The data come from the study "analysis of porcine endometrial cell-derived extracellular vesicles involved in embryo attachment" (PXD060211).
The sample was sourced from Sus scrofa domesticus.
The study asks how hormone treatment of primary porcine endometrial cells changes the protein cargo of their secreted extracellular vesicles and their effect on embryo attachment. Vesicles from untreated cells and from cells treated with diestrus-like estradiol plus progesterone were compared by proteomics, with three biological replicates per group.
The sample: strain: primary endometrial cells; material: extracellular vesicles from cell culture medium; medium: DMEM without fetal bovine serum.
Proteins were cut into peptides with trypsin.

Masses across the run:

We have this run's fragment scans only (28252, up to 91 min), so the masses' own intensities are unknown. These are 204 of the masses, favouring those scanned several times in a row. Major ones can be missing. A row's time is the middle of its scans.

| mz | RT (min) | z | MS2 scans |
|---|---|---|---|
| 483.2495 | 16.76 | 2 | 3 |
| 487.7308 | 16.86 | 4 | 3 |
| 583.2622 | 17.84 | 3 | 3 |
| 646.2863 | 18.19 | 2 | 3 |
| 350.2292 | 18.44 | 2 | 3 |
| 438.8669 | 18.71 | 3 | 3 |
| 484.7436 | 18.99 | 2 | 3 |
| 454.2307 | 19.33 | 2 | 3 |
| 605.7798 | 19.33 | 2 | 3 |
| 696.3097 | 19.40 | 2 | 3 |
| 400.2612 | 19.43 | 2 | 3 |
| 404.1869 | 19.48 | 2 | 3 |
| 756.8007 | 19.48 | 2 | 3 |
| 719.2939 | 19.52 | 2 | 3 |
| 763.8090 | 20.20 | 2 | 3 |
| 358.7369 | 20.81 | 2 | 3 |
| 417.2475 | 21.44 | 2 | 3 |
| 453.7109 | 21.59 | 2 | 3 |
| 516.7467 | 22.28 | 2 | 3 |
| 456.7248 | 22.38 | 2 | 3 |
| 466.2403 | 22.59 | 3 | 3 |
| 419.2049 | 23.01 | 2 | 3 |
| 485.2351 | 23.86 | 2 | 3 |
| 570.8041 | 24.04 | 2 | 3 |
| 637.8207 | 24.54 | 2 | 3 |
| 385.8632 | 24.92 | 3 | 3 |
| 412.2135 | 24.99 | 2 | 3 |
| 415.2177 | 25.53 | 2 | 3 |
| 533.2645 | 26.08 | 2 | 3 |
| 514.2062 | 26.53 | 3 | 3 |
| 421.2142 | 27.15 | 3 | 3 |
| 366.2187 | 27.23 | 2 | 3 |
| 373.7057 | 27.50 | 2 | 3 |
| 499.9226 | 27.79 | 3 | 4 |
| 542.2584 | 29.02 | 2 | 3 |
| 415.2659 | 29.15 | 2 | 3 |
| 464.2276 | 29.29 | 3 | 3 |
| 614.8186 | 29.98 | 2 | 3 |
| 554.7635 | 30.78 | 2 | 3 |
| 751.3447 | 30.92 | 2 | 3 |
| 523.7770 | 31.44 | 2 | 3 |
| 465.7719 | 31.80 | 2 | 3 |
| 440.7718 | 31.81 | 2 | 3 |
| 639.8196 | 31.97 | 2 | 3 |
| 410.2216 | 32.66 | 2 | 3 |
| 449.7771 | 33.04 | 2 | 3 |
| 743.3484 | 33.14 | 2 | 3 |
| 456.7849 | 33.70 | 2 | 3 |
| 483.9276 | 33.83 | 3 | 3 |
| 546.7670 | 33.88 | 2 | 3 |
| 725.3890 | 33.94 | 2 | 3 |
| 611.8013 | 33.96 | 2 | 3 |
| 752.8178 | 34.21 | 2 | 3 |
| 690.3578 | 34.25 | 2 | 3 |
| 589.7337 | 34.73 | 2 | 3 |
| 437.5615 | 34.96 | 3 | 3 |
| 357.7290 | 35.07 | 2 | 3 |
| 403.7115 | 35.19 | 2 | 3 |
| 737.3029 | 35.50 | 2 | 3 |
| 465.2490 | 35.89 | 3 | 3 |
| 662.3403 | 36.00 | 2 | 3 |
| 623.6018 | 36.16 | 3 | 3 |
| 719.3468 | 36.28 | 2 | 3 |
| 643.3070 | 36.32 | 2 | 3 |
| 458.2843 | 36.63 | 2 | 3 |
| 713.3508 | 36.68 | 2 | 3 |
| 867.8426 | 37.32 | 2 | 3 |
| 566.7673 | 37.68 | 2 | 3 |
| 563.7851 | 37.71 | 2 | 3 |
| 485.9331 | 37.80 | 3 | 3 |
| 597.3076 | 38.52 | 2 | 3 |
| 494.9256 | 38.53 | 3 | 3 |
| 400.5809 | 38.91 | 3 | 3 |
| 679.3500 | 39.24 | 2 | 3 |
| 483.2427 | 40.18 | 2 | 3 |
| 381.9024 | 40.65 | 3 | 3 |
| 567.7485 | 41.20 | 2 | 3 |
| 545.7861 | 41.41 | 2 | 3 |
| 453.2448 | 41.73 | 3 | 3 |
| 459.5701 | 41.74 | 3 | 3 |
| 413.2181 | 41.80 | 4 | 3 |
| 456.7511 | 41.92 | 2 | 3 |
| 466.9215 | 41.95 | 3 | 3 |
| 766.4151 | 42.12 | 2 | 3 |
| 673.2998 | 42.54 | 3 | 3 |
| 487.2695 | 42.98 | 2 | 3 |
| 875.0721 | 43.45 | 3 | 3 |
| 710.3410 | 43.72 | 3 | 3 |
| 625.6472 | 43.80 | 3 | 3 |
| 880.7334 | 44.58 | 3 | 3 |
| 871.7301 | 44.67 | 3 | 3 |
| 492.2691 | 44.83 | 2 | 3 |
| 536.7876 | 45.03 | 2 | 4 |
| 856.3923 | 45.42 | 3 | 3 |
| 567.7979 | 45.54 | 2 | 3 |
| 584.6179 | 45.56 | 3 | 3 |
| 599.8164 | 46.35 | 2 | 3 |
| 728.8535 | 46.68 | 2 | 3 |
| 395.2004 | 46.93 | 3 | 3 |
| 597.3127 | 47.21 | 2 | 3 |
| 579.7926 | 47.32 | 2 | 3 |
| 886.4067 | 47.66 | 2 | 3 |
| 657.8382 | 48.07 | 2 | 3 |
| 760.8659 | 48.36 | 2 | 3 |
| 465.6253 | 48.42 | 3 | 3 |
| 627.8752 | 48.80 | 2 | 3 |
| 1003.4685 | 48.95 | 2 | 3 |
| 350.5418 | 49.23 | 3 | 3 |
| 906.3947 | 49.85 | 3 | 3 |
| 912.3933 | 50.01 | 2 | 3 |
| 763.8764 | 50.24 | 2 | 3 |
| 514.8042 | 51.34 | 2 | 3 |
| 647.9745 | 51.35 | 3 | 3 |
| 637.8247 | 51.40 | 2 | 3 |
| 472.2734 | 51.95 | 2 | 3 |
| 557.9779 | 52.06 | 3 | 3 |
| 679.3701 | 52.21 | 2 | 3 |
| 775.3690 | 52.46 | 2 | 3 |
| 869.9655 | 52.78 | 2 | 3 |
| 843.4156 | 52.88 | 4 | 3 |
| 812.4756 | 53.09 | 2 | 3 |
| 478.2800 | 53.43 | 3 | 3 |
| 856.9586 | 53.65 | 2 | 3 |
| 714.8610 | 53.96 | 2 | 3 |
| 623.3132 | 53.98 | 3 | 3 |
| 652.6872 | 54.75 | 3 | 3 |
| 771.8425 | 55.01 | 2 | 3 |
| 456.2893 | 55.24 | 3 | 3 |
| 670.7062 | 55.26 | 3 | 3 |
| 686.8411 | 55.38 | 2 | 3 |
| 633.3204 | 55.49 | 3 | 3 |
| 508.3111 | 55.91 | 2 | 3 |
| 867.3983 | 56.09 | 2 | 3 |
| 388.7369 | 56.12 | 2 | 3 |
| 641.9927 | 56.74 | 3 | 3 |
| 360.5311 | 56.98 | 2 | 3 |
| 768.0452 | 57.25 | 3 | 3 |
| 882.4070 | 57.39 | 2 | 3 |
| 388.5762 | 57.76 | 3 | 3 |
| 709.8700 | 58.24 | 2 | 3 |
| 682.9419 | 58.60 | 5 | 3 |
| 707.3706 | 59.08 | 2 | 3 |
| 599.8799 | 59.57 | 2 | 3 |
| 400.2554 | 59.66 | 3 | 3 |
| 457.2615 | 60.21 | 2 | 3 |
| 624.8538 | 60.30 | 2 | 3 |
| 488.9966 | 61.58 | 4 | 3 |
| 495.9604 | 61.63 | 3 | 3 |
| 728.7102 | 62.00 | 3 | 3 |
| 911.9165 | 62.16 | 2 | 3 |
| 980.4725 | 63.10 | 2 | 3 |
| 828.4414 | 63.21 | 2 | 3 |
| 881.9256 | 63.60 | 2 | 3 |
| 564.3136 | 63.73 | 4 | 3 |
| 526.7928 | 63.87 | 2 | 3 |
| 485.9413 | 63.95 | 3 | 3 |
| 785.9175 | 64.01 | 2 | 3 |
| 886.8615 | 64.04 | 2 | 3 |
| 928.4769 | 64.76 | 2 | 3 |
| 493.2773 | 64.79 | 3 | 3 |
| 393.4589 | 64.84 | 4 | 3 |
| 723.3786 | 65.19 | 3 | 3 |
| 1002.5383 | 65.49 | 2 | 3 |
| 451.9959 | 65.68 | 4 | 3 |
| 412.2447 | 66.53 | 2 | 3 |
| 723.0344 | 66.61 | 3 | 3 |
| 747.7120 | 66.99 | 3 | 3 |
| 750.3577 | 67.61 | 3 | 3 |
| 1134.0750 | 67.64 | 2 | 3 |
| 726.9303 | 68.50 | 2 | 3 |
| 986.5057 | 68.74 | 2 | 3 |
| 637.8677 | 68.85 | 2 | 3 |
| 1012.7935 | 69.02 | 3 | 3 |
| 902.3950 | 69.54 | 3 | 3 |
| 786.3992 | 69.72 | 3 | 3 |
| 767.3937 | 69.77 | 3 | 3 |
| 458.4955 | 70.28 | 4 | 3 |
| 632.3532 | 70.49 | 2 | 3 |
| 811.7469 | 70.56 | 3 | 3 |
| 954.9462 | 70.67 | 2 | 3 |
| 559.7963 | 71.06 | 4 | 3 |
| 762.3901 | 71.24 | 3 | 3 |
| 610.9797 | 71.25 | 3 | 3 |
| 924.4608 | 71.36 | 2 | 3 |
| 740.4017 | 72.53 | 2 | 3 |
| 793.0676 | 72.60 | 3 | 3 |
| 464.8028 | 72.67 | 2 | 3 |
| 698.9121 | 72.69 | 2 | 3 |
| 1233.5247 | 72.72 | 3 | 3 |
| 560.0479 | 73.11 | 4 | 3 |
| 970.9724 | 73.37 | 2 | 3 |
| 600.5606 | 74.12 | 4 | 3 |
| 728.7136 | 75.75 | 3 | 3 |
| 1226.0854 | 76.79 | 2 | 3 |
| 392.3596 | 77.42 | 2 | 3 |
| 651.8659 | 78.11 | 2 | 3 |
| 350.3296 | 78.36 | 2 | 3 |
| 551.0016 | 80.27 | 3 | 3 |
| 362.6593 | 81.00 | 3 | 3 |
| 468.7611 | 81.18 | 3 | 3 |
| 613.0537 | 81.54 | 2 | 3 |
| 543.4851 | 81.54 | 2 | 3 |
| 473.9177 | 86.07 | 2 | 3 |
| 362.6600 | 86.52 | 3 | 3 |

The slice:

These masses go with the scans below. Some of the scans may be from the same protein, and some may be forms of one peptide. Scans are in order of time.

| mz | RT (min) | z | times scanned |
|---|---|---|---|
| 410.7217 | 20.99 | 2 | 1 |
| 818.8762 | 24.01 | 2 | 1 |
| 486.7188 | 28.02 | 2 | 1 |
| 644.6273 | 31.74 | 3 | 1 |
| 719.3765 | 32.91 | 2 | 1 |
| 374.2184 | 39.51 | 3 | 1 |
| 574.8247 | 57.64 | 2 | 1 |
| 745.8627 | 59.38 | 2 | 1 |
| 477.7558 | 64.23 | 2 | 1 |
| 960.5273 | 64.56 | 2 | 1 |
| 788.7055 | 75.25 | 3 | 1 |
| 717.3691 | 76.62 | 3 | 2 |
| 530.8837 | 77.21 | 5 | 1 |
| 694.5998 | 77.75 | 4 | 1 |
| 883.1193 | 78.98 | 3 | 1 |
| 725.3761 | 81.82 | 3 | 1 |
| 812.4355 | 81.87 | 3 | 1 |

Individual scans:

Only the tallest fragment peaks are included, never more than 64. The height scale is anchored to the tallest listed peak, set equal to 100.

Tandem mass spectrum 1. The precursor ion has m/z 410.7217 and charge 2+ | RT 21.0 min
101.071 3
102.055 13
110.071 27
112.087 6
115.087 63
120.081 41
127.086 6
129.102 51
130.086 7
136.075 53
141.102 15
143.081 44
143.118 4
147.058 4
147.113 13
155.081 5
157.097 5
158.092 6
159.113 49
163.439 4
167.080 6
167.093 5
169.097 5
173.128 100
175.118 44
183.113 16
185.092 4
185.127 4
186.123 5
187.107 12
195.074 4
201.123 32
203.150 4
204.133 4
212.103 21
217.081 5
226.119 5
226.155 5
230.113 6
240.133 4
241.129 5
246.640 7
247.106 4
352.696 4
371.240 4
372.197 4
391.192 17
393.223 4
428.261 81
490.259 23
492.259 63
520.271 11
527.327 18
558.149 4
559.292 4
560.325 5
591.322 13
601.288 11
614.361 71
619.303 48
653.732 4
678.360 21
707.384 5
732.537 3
Fragment matches: y1 at 175.118, y4 at 492.259, y5 at 591.322, y6 at 678.360, b2 at 143.081, b3 at 230.113, y1-NH3 at 158.092, y3-CH4SO at 371.240, y4-CH4SO at 428.261, y5-CH4SO at 527.327, y6-CH4SO at 614.361, b3-H2O at 212.103, a2 at 115.087, imm. R-NH3 at 112.087
Sequences that fit:
1. AASVGLM[Oxidation]R | 0.98
Protein: C1q domain-containing protein (A0A8D1JBW3)

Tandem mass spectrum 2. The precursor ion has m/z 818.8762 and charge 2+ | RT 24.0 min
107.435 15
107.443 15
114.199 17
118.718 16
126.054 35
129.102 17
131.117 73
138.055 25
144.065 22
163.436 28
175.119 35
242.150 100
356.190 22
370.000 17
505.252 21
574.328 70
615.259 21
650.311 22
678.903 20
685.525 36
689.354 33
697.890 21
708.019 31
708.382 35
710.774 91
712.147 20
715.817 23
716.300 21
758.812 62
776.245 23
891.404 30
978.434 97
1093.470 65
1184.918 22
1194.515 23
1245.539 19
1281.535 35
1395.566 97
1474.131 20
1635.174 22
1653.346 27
Fragment matches: y1 at 175.119, y5 at 574.328, y6 at 689.354, y8 at 891.404, y9 at 978.434, y10 at 1093.470, y11 at 1194.515, y12 at 1281.535, b2 at 242.150, b3 at 356.190
Sequences that fit:
1. IQNSTDSSDDASLQR | 0.99
Protein: BAR/IMD domain-containing adapter protein 2-like 1 (A0A4X1TWK8)

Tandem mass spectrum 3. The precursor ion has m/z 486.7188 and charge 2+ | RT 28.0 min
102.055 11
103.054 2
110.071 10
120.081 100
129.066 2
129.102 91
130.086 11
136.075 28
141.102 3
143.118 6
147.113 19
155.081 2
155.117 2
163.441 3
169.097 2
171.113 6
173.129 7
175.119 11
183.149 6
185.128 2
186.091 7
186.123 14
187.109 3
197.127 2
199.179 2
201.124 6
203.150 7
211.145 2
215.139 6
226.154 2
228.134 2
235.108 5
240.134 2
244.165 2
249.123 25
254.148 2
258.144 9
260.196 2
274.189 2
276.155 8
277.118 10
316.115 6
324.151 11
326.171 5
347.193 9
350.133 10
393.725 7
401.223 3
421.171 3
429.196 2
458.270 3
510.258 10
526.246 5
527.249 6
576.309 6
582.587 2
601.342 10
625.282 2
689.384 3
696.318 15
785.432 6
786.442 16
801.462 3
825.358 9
Fragment matches: y1 at 147.113, y2 at 276.155, y3 at 347.193, y4 at 510.258, y5 at 625.282, y6 at 696.318, y7 at 825.358, b2 at 277.118, y1-H2O at 129.102, y1-NH3 at 130.086, y2-H2O at 258.144, a2 at 249.123, int(YA) at 235.108, int(EAD) at 316.115, int(ADY) at 350.133, int(ADYA) at 421.171, imm. E at 102.055, imm. F at 120.081, imm. Y at 136.075
Sequences that fit:
1. FEADYAEK | 0.99
Protein: Sulfotransferase (A0A8D1KF01)

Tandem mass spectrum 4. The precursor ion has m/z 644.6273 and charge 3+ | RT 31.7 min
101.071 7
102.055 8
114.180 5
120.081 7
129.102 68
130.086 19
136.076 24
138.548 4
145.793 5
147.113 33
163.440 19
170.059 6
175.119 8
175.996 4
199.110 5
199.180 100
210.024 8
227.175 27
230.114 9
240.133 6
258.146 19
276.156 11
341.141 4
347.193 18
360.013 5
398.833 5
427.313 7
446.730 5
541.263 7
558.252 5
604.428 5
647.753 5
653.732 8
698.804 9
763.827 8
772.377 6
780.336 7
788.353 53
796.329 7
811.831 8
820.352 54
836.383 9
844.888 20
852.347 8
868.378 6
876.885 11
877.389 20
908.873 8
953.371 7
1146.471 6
Fragment matches: no assignments
Sequences that fit: no peptide assigned

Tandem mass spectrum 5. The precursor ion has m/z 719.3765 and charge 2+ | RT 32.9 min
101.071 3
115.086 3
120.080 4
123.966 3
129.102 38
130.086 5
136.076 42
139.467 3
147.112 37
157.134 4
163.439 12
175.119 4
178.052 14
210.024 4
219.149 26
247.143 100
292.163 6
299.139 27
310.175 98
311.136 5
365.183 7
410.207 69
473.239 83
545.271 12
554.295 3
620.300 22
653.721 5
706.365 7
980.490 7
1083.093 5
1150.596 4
Fragment matches: no assignments
Sequences that fit: no reliable match

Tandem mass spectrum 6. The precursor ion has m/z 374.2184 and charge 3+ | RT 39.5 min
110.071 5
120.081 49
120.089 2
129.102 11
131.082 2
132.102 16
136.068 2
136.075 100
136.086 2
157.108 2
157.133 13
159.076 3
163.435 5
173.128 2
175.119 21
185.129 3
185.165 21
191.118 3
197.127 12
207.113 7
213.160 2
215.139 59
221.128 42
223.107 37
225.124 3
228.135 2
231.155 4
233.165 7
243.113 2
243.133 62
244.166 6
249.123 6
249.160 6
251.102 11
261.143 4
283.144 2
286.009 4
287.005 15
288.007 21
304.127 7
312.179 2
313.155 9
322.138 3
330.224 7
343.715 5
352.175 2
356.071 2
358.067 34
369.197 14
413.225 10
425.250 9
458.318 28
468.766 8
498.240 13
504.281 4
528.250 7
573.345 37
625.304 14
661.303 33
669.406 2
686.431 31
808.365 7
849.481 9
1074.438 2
Fragment matches: y1 at 175.119, y4 at 573.345, y5 at 686.431, y5²⁺ at 343.715, y6 at 849.481, y6²⁺ at 425.250, y8²⁺ at 504.281, b2 at 215.139, y1-H2O at 157.108, y5-NH3 at 669.406, b2-H2O at 197.127, a3 at 244.166, int(TGY-H2O) at 304.127, int(TGY) at 322.138, imm. Y at 136.075
Sequences that fit:
1. ITGYIIERR | 0.90
Protein: Titin (A0A480SN35)

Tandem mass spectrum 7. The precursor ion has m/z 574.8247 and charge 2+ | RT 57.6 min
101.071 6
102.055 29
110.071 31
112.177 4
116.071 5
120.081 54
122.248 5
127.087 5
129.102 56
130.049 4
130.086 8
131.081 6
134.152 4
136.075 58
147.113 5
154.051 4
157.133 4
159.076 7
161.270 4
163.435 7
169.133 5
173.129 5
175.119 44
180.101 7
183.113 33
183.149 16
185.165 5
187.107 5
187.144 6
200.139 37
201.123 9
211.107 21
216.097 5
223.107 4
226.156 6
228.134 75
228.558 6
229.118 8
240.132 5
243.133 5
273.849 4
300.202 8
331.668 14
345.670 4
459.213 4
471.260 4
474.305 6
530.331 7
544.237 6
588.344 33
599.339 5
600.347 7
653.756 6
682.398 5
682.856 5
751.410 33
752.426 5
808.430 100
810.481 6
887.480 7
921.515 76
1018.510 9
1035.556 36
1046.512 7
Fragment matches: y1 at 175.119, y4 at 474.305, y5 at 588.344, y6 at 751.410, y7 at 808.430, y8 at 921.515, y9 at 1035.556, b2 at 228.134, b2-NH3 at 211.107, a2 at 200.139, int(SL-CO) at 173.129, int(SL-H2O) at 183.113, int(SL) at 201.123, imm. Y at 136.075
Sequences that fit:
1. INLGYNSLVR | 0.99
Protein: Immunoglobulin superfamily member 10 (IGSF10, A0A8D0QV45)

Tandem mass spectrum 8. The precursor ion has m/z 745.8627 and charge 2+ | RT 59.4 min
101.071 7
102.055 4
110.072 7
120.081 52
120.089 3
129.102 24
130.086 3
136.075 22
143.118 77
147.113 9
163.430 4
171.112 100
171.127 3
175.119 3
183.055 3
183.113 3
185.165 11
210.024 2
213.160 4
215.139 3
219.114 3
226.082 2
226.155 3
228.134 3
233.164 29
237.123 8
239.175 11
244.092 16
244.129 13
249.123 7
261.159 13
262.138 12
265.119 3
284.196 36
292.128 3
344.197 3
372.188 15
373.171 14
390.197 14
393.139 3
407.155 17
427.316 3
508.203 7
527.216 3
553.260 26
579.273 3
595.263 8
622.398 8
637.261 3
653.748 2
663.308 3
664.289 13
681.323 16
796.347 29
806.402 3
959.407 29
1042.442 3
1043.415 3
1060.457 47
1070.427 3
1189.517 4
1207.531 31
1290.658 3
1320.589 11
Fragment matches: y1 at 147.113, y2 at 262.138, y3 at 390.197, y4 at 553.260, y5 at 681.323, y6 at 796.347, y7 at 959.407, y8 at 1060.457, y9 at 1207.531, b2 at 171.112, b3 at 284.196, y1-H2O at 129.102, y1-NH3 at 130.086, y2-H2O at 244.129, y3-H2O at 372.188, y3-NH3 at 373.171, y5-H2O at 663.308, y5-NH3 at 664.289, y8-H2O at 1042.442, y8-NH3 at 1043.415, y9-H2O at 1189.517, y9-H2O²⁺ at 595.263, a2 at 143.118, int(VL-CO) at 185.165, int(VL) at 213.160, int(LF-CO) at 233.164, int(TY-CO) at 237.123, int(DQ) at 244.092, int(FT) at 249.123, int(LF) at 261.159, int(TY) at 265.119, int(QY) at 292.128, int(YDQ) at 407.155, int(TYDQ) at 508.203, int(FTYD) at 527.216, imm. Q at 101.071, imm. F at 120.081, imm. Y at 136.075
Sequences that fit:
1. AVLFTYDQYQDK | 0.99
Protein: Adiponectin, C1Q and collagen domain containing (ADIPOQ, A0A8D1XIV2)

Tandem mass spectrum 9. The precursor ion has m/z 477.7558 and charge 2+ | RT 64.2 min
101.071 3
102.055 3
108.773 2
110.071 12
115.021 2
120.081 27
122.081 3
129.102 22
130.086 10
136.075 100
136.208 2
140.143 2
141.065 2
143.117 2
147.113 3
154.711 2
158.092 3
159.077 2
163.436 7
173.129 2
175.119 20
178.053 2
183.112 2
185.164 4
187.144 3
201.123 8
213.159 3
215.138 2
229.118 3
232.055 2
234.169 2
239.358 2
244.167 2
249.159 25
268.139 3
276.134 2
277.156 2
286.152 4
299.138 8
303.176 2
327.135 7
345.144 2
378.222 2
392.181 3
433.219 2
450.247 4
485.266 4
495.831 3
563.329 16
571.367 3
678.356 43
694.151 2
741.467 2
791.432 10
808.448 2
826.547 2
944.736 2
Fragment matches: y1 at 175.119, y2 at 303.176, y3 at 450.247, y4 at 563.329, y5 at 678.356, y6 at 791.432, b2 at 277.156, b3 at 392.181, y1-NH3 at 158.092, y2-NH3 at 286.152, y3-NH3 at 433.219, a2 at 249.159, int(LD-CO) at 201.123, int(LD) at 229.118, int(FQ) at 276.134, imm. Q at 101.071, imm. F at 120.081, imm. Y at 136.075
Sequences that fit:
1. YLDLFQR | 0.99
Protein: Exostosin-like 2 (EXTL2, A0A4X1TSI0)

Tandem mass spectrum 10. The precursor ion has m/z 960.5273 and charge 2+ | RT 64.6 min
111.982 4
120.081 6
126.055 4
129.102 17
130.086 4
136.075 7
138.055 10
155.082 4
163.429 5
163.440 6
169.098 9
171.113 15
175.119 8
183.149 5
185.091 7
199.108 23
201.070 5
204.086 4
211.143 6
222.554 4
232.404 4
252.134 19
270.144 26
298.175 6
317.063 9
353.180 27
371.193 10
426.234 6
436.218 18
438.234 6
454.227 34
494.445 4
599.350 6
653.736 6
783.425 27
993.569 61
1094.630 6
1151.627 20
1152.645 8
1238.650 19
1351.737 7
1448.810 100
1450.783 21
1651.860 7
Fragment matches: y1 at 175.119, y5 at 599.350, y7 at 783.425, y9 at 993.569, y10 at 1094.630, y11 at 1151.627, y12 at 1238.650, y13 at 1351.737, y14 at 1448.810, b2 at 199.108, b3 at 270.144, b4 at 371.193, b3-H2O at 252.134, b4-H2O at 353.180, b5-H2O at 454.227, a2 at 171.113, int(PA) at 169.098, int(PL-CO) at 183.149, int(PS) at 185.091, int(PL) at 211.143, int(PLS) at 298.175
Sequences that fit:
1. TPATTPLSGTPLPSPVVER | 0.99
Protein: BAR/IMD domain-containing adapter protein 2-like 1 (A0A4X1TWK8)

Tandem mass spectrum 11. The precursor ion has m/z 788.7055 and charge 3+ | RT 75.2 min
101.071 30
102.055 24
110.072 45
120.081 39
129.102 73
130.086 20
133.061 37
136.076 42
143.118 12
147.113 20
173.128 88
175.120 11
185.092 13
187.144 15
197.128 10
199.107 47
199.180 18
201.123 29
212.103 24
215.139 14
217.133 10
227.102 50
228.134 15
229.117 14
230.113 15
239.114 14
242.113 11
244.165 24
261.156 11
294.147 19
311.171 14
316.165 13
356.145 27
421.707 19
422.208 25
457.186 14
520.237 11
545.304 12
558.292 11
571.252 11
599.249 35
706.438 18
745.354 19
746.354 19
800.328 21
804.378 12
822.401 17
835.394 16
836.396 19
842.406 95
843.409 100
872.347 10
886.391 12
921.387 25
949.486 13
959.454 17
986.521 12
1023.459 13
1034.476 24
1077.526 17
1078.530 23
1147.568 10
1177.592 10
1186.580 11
Fragment matches: y1 at 147.113, y2 at 294.147, y3²⁺ at 212.103, y7 at 886.391, y8 at 1023.459, y13²⁺ at 804.378, b2 at 201.123, y1-H2O at 129.102, y1-NH3 at 130.086, y7-CH4SO at 822.401, y8-CH4SO at 959.454, y10-CH4SO at 1186.580, a2 at 173.128, int(PEE) at 356.145, imm. Q at 101.071, imm. E at 102.055, imm. H at 110.072, imm. F at 120.081
Sequences that fit:
1. SLPEETVEDIVQHTSFQEM[Oxidation]K at M+1 | 0.80
2. other | 0.20
Protein: Sulfotransferase (A0A8D1KF01), if the peptide is right

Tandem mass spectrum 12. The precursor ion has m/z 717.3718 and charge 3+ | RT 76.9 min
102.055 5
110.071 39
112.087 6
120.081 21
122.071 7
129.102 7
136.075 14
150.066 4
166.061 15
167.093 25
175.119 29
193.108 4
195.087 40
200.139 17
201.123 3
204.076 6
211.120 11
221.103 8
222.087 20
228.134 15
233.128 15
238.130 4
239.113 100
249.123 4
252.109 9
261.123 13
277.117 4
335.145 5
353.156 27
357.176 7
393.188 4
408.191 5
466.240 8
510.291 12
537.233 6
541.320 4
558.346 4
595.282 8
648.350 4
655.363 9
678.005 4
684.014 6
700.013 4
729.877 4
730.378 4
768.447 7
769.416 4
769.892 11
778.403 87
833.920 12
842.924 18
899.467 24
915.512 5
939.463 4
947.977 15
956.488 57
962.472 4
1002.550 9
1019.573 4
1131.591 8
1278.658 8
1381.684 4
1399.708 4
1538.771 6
Fragment matches: no assignments
Sequences that fit: unidentified
Some peaks fit a peptide that may have been co-isolated: THNLEPYFESFINNLRR (3+, m/z 717.37): y1 at 175.119, b2 at 239.113, b3 at 353.156, b4 at 466.240, y4 at 558.346, b5 at 595.282, y8 at 1019.573

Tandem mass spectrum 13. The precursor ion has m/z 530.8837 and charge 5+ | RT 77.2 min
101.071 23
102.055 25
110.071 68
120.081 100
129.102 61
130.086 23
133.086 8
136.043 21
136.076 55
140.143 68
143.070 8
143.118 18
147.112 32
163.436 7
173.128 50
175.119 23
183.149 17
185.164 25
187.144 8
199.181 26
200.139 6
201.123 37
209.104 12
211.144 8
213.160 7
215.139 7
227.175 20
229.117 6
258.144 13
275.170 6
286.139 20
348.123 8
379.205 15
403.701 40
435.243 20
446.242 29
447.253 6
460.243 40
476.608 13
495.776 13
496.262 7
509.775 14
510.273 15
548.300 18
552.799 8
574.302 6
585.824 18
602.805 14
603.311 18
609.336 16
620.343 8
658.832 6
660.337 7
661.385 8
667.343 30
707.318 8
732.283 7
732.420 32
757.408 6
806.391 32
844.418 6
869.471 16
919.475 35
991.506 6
Fragment matches: no assignments
Sequences that fit: not identified

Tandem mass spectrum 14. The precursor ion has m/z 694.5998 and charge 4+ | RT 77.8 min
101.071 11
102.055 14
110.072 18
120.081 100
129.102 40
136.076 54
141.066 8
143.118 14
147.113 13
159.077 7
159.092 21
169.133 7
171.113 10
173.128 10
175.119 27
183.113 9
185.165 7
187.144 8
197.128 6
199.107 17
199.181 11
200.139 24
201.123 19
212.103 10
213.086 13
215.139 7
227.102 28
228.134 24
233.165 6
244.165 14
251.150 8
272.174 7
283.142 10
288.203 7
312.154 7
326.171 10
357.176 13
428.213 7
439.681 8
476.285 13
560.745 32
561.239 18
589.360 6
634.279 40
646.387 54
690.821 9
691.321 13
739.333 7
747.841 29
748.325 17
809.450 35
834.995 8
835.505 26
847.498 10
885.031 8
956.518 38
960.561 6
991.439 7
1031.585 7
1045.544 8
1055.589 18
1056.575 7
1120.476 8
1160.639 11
Fragment matches: y1 at 175.119, y2 at 288.203, y4 at 476.285, y5 at 589.360, y6 at 646.387, y7 at 809.450, y8 at 956.518, y9 at 1055.589, b2 at 251.150, b7²⁺ at 439.681, b8 at 991.439, b9 at 1120.476, b9²⁺ at 560.745, b10²⁺ at 634.279, b11²⁺ at 690.821, b12²⁺ at 747.841, b12-NH3²⁺ at 739.333, int(GL-CO) at 143.118, int(GL) at 171.113, int(SL-CO) at 173.128, int(SL-H2O) at 183.113, int(LT-CO) at 187.144, int(LT-H2O) at 197.128, int(PE-CO) at 199.107, int(NI-CO) at 200.139, int(SL) at 201.123, int(NP) at 212.103, int(LT) at 215.139, int(PE) at 227.102, int(NI) at 228.134, int(PEV) at 326.171, int(NIE) at 357.176, imm. E at 102.055, imm. H at 110.072, imm. F at 120.081, imm. Y at 136.076, b11²⁺ M+1 at 691.321
Sequences that fit:
1. LHM[Oxidation]DHNNIEFINPEVFYGLTSLR | 0.90
Protein: Immunoglobulin superfamily member 10 (IGSF10, A0A8D0QV45)

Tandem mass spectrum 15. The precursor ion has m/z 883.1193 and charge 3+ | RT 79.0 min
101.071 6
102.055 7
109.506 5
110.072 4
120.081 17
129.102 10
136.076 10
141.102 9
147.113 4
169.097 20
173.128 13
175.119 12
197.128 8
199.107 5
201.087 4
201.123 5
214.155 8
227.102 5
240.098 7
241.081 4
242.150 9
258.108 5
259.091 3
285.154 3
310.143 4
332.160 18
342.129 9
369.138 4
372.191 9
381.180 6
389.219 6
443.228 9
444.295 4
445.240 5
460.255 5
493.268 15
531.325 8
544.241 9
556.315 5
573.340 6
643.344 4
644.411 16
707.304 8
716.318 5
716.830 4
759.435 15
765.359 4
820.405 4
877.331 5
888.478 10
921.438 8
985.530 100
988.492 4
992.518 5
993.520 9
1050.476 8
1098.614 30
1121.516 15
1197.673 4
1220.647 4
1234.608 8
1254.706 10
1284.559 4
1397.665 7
Fragment matches: y1 at 175.119, y4 at 444.295, y5 at 531.325, y6 at 644.411, y7 at 759.435, y8 at 888.478, y9 at 985.530, y9²⁺ at 493.268, y10 at 1098.614, y11 at 1197.673, y12 at 1254.706, b2 at 242.150, b3 at 389.219, b4 at 460.255, b5 at 573.340, b3-NH3 at 372.191, b4-NH3 at 443.228, b5-NH3 at 556.315, b6-NH3 at 643.344, b9-H2O at 988.492, a1 at 101.071, a2 at 214.155, int(LS-CO) at 173.128, int(PE-CO) at 199.107, int(AE) at 201.087, int(LS) at 201.123, int(PE) at 227.102, int(EQ-H2O) at 240.098, int(EE-H2O) at 241.081, int(EQ) at 258.108, int(EE) at 259.091, int(QGV) at 285.154, int(PED) at 342.129, imm. E at 102.055, imm. F at 120.081
Sequences that fit:
1. QLFALSC[+71.0371]TAEEQGVLPEDLSGVIR at M+1 | 0.85
2. other | 0.15
Protein: Guanine nucleotide-binding protein G(i) subunit alpha-2 (GNAI2, Q06AS6)

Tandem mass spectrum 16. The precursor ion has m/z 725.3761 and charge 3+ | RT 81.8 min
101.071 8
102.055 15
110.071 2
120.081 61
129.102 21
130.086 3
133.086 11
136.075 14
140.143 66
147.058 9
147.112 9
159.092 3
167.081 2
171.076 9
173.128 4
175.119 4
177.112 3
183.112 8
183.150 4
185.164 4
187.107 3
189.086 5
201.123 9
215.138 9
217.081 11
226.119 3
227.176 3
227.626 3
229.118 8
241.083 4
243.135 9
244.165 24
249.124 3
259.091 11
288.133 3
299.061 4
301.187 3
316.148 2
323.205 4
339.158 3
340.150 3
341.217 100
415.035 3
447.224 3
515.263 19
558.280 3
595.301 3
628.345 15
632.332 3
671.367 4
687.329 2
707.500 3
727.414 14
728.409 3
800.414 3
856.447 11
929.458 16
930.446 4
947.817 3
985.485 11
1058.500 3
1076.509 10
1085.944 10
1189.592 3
Fragment matches: y1 at 147.112, y2 at 244.165, y3 at 341.217, y4 at 515.263, y5 at 628.345, y6 at 727.414, y7 at 856.447, y8 at 985.485, b2 at 217.081, b3 at 316.148, b5 at 558.280, b6 at 671.367, b7 at 800.414, b8 at 929.458, b9 at 1076.509, b10 at 1189.592, b10²⁺ at 595.301, y1-H2O at 129.102, y1-NH3 at 130.086, y3-H2O at 323.205, b9-H2O at 1058.500, a2 at 189.086, int(EV-CO) at 201.123, int(IE-CO) at 215.138, int(EV) at 229.118, int(EE-H2O) at 241.083, int(IE) at 243.135, int(EE) at 259.091, imm. E at 102.055, imm. F at 120.081
Sequences that fit:
1. TDVNKIEEFLEEVLC[+71.0371]PPK | 0.90
Protein: Chloride intracellular channel protein (CLIC4, A0A0B8RZN4)

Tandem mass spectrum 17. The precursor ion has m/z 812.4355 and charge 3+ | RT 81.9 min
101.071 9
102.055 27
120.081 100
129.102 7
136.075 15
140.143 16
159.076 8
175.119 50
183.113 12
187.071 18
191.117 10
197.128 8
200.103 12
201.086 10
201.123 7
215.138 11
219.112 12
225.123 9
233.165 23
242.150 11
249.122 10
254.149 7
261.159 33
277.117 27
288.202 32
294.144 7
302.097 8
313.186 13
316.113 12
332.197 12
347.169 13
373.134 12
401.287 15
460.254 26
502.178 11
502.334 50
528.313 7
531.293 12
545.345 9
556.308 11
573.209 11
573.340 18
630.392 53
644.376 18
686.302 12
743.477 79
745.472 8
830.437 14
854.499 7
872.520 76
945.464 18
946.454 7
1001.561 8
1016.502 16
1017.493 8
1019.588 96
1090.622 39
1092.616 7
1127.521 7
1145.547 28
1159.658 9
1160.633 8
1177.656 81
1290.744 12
Fragment matches: y1 at 175.119, y2 at 288.202, y3 at 401.287, y4 at 502.334, y5 at 630.392, y6 at 743.477, y7 at 872.520, y8 at 1019.588, y9 at 1090.622, y10 at 1177.656, y11 at 1290.744, b2 at 261.159, b3 at 332.197, b4 at 460.254, b5 at 573.340, b6 at 644.376, b8 at 830.437, b9 at 945.464, b10 at 1016.502, b11 at 1145.547, y10-NH3 at 1160.633, b5-NH3 at 556.308, a2 at 233.165, a5 at 545.345, int(SA) at 159.076, int(IS-H2O) at 183.113, int(GE) at 187.071, int(FA-CO) at 191.117, int(TI-H2O) at 197.128, int(AQ) at 200.103, int(AE) at 201.086, int(IS) at 201.123, int(TI) at 215.138, int(FA) at 219.112, int(QL) at 242.150, int(FE-CO) at 249.122, int(FE) at 277.117, int(GED) at 302.097, int(AQL) at 313.186, int(EDA) at 316.113, int(FAQ) at 347.169, int(AGED) at 373.134, imm. Q at 101.071, imm. E at 102.055, imm. F at 120.081
Sequences that fit:
1. LFAQLAGEDAEISAFELQTILR | 0.99
Protein: Calpain-2 catalytic subunit (A0A8D1V4E1)

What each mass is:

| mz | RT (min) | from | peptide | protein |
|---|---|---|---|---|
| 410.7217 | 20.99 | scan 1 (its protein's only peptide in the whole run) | AASVGLM[Oxidation]R | C1q domain-containing protein (A0A8D1JBW3) (rests on one peptide) |
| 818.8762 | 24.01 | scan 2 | IQNSTDSSDDASLQR | BAR/IMD domain-containing adapter protein 2-like 1 (A0A4X1TWK8) |
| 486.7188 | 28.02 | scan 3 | FEADYAEK | Sulfotransferase (A0A8D1KF01) |
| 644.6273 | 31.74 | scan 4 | unlabelled | - |
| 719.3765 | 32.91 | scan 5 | unlabelled | - |
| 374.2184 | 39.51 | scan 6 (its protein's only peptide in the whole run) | ITGYIIERR | Titin (A0A480SN35) (rests on one peptide) |
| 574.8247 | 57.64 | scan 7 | INLGYNSLVR | IGSF10 |
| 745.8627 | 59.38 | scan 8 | AVLFTYDQYQDK | ADIPOQ |
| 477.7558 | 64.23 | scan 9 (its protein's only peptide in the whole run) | YLDLFQR | EXTL2 (rests on one peptide) |
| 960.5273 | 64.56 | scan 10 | TPATTPLSGTPLPSPVVER | BAR/IMD domain-containing adapter protein 2-like 1 (A0A4X1TWK8) |
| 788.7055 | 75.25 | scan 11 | SLPEETVEDIVQHTSFQEM[Oxidation]K at M+1 (uncertain) | Sulfotransferase (A0A8D1KF01), if the peptide is right |
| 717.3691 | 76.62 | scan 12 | unlabelled | - |
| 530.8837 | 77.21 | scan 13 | unlabelled | - |
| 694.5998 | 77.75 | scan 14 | LHM[Oxidation]DHNNIEFINPEVFYGLTSLR | IGSF10 |
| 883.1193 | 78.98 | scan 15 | QLFALSC[+71.0371]TAEEQGVLPEDLSGVIR at M+1 | GNAI2 |
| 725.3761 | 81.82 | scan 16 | TDVNKIEEFLEEVLC[+71.0371]PPK | CLIC4 |
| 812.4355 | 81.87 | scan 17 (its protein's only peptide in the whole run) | LFAQLAGEDAEISAFELQTILR | Calpain-2 catalytic subunit (A0A8D1V4E1) (rests on one peptide) |

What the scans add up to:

- Scans 2 and 10: 2 peptides of BAR/IMD domain-containing adapter protein 2-like 1 (A0A4X1TWK8). These scans cover residues 248-266 and 314-328 of its 508 residues.
- Scans 7 and 14: 2 peptides of Immunoglobulin superfamily member 10 (IGSF10, A0A8D0QV45). These scans cover residues 178-187 and 250-272 of its 2718 residues.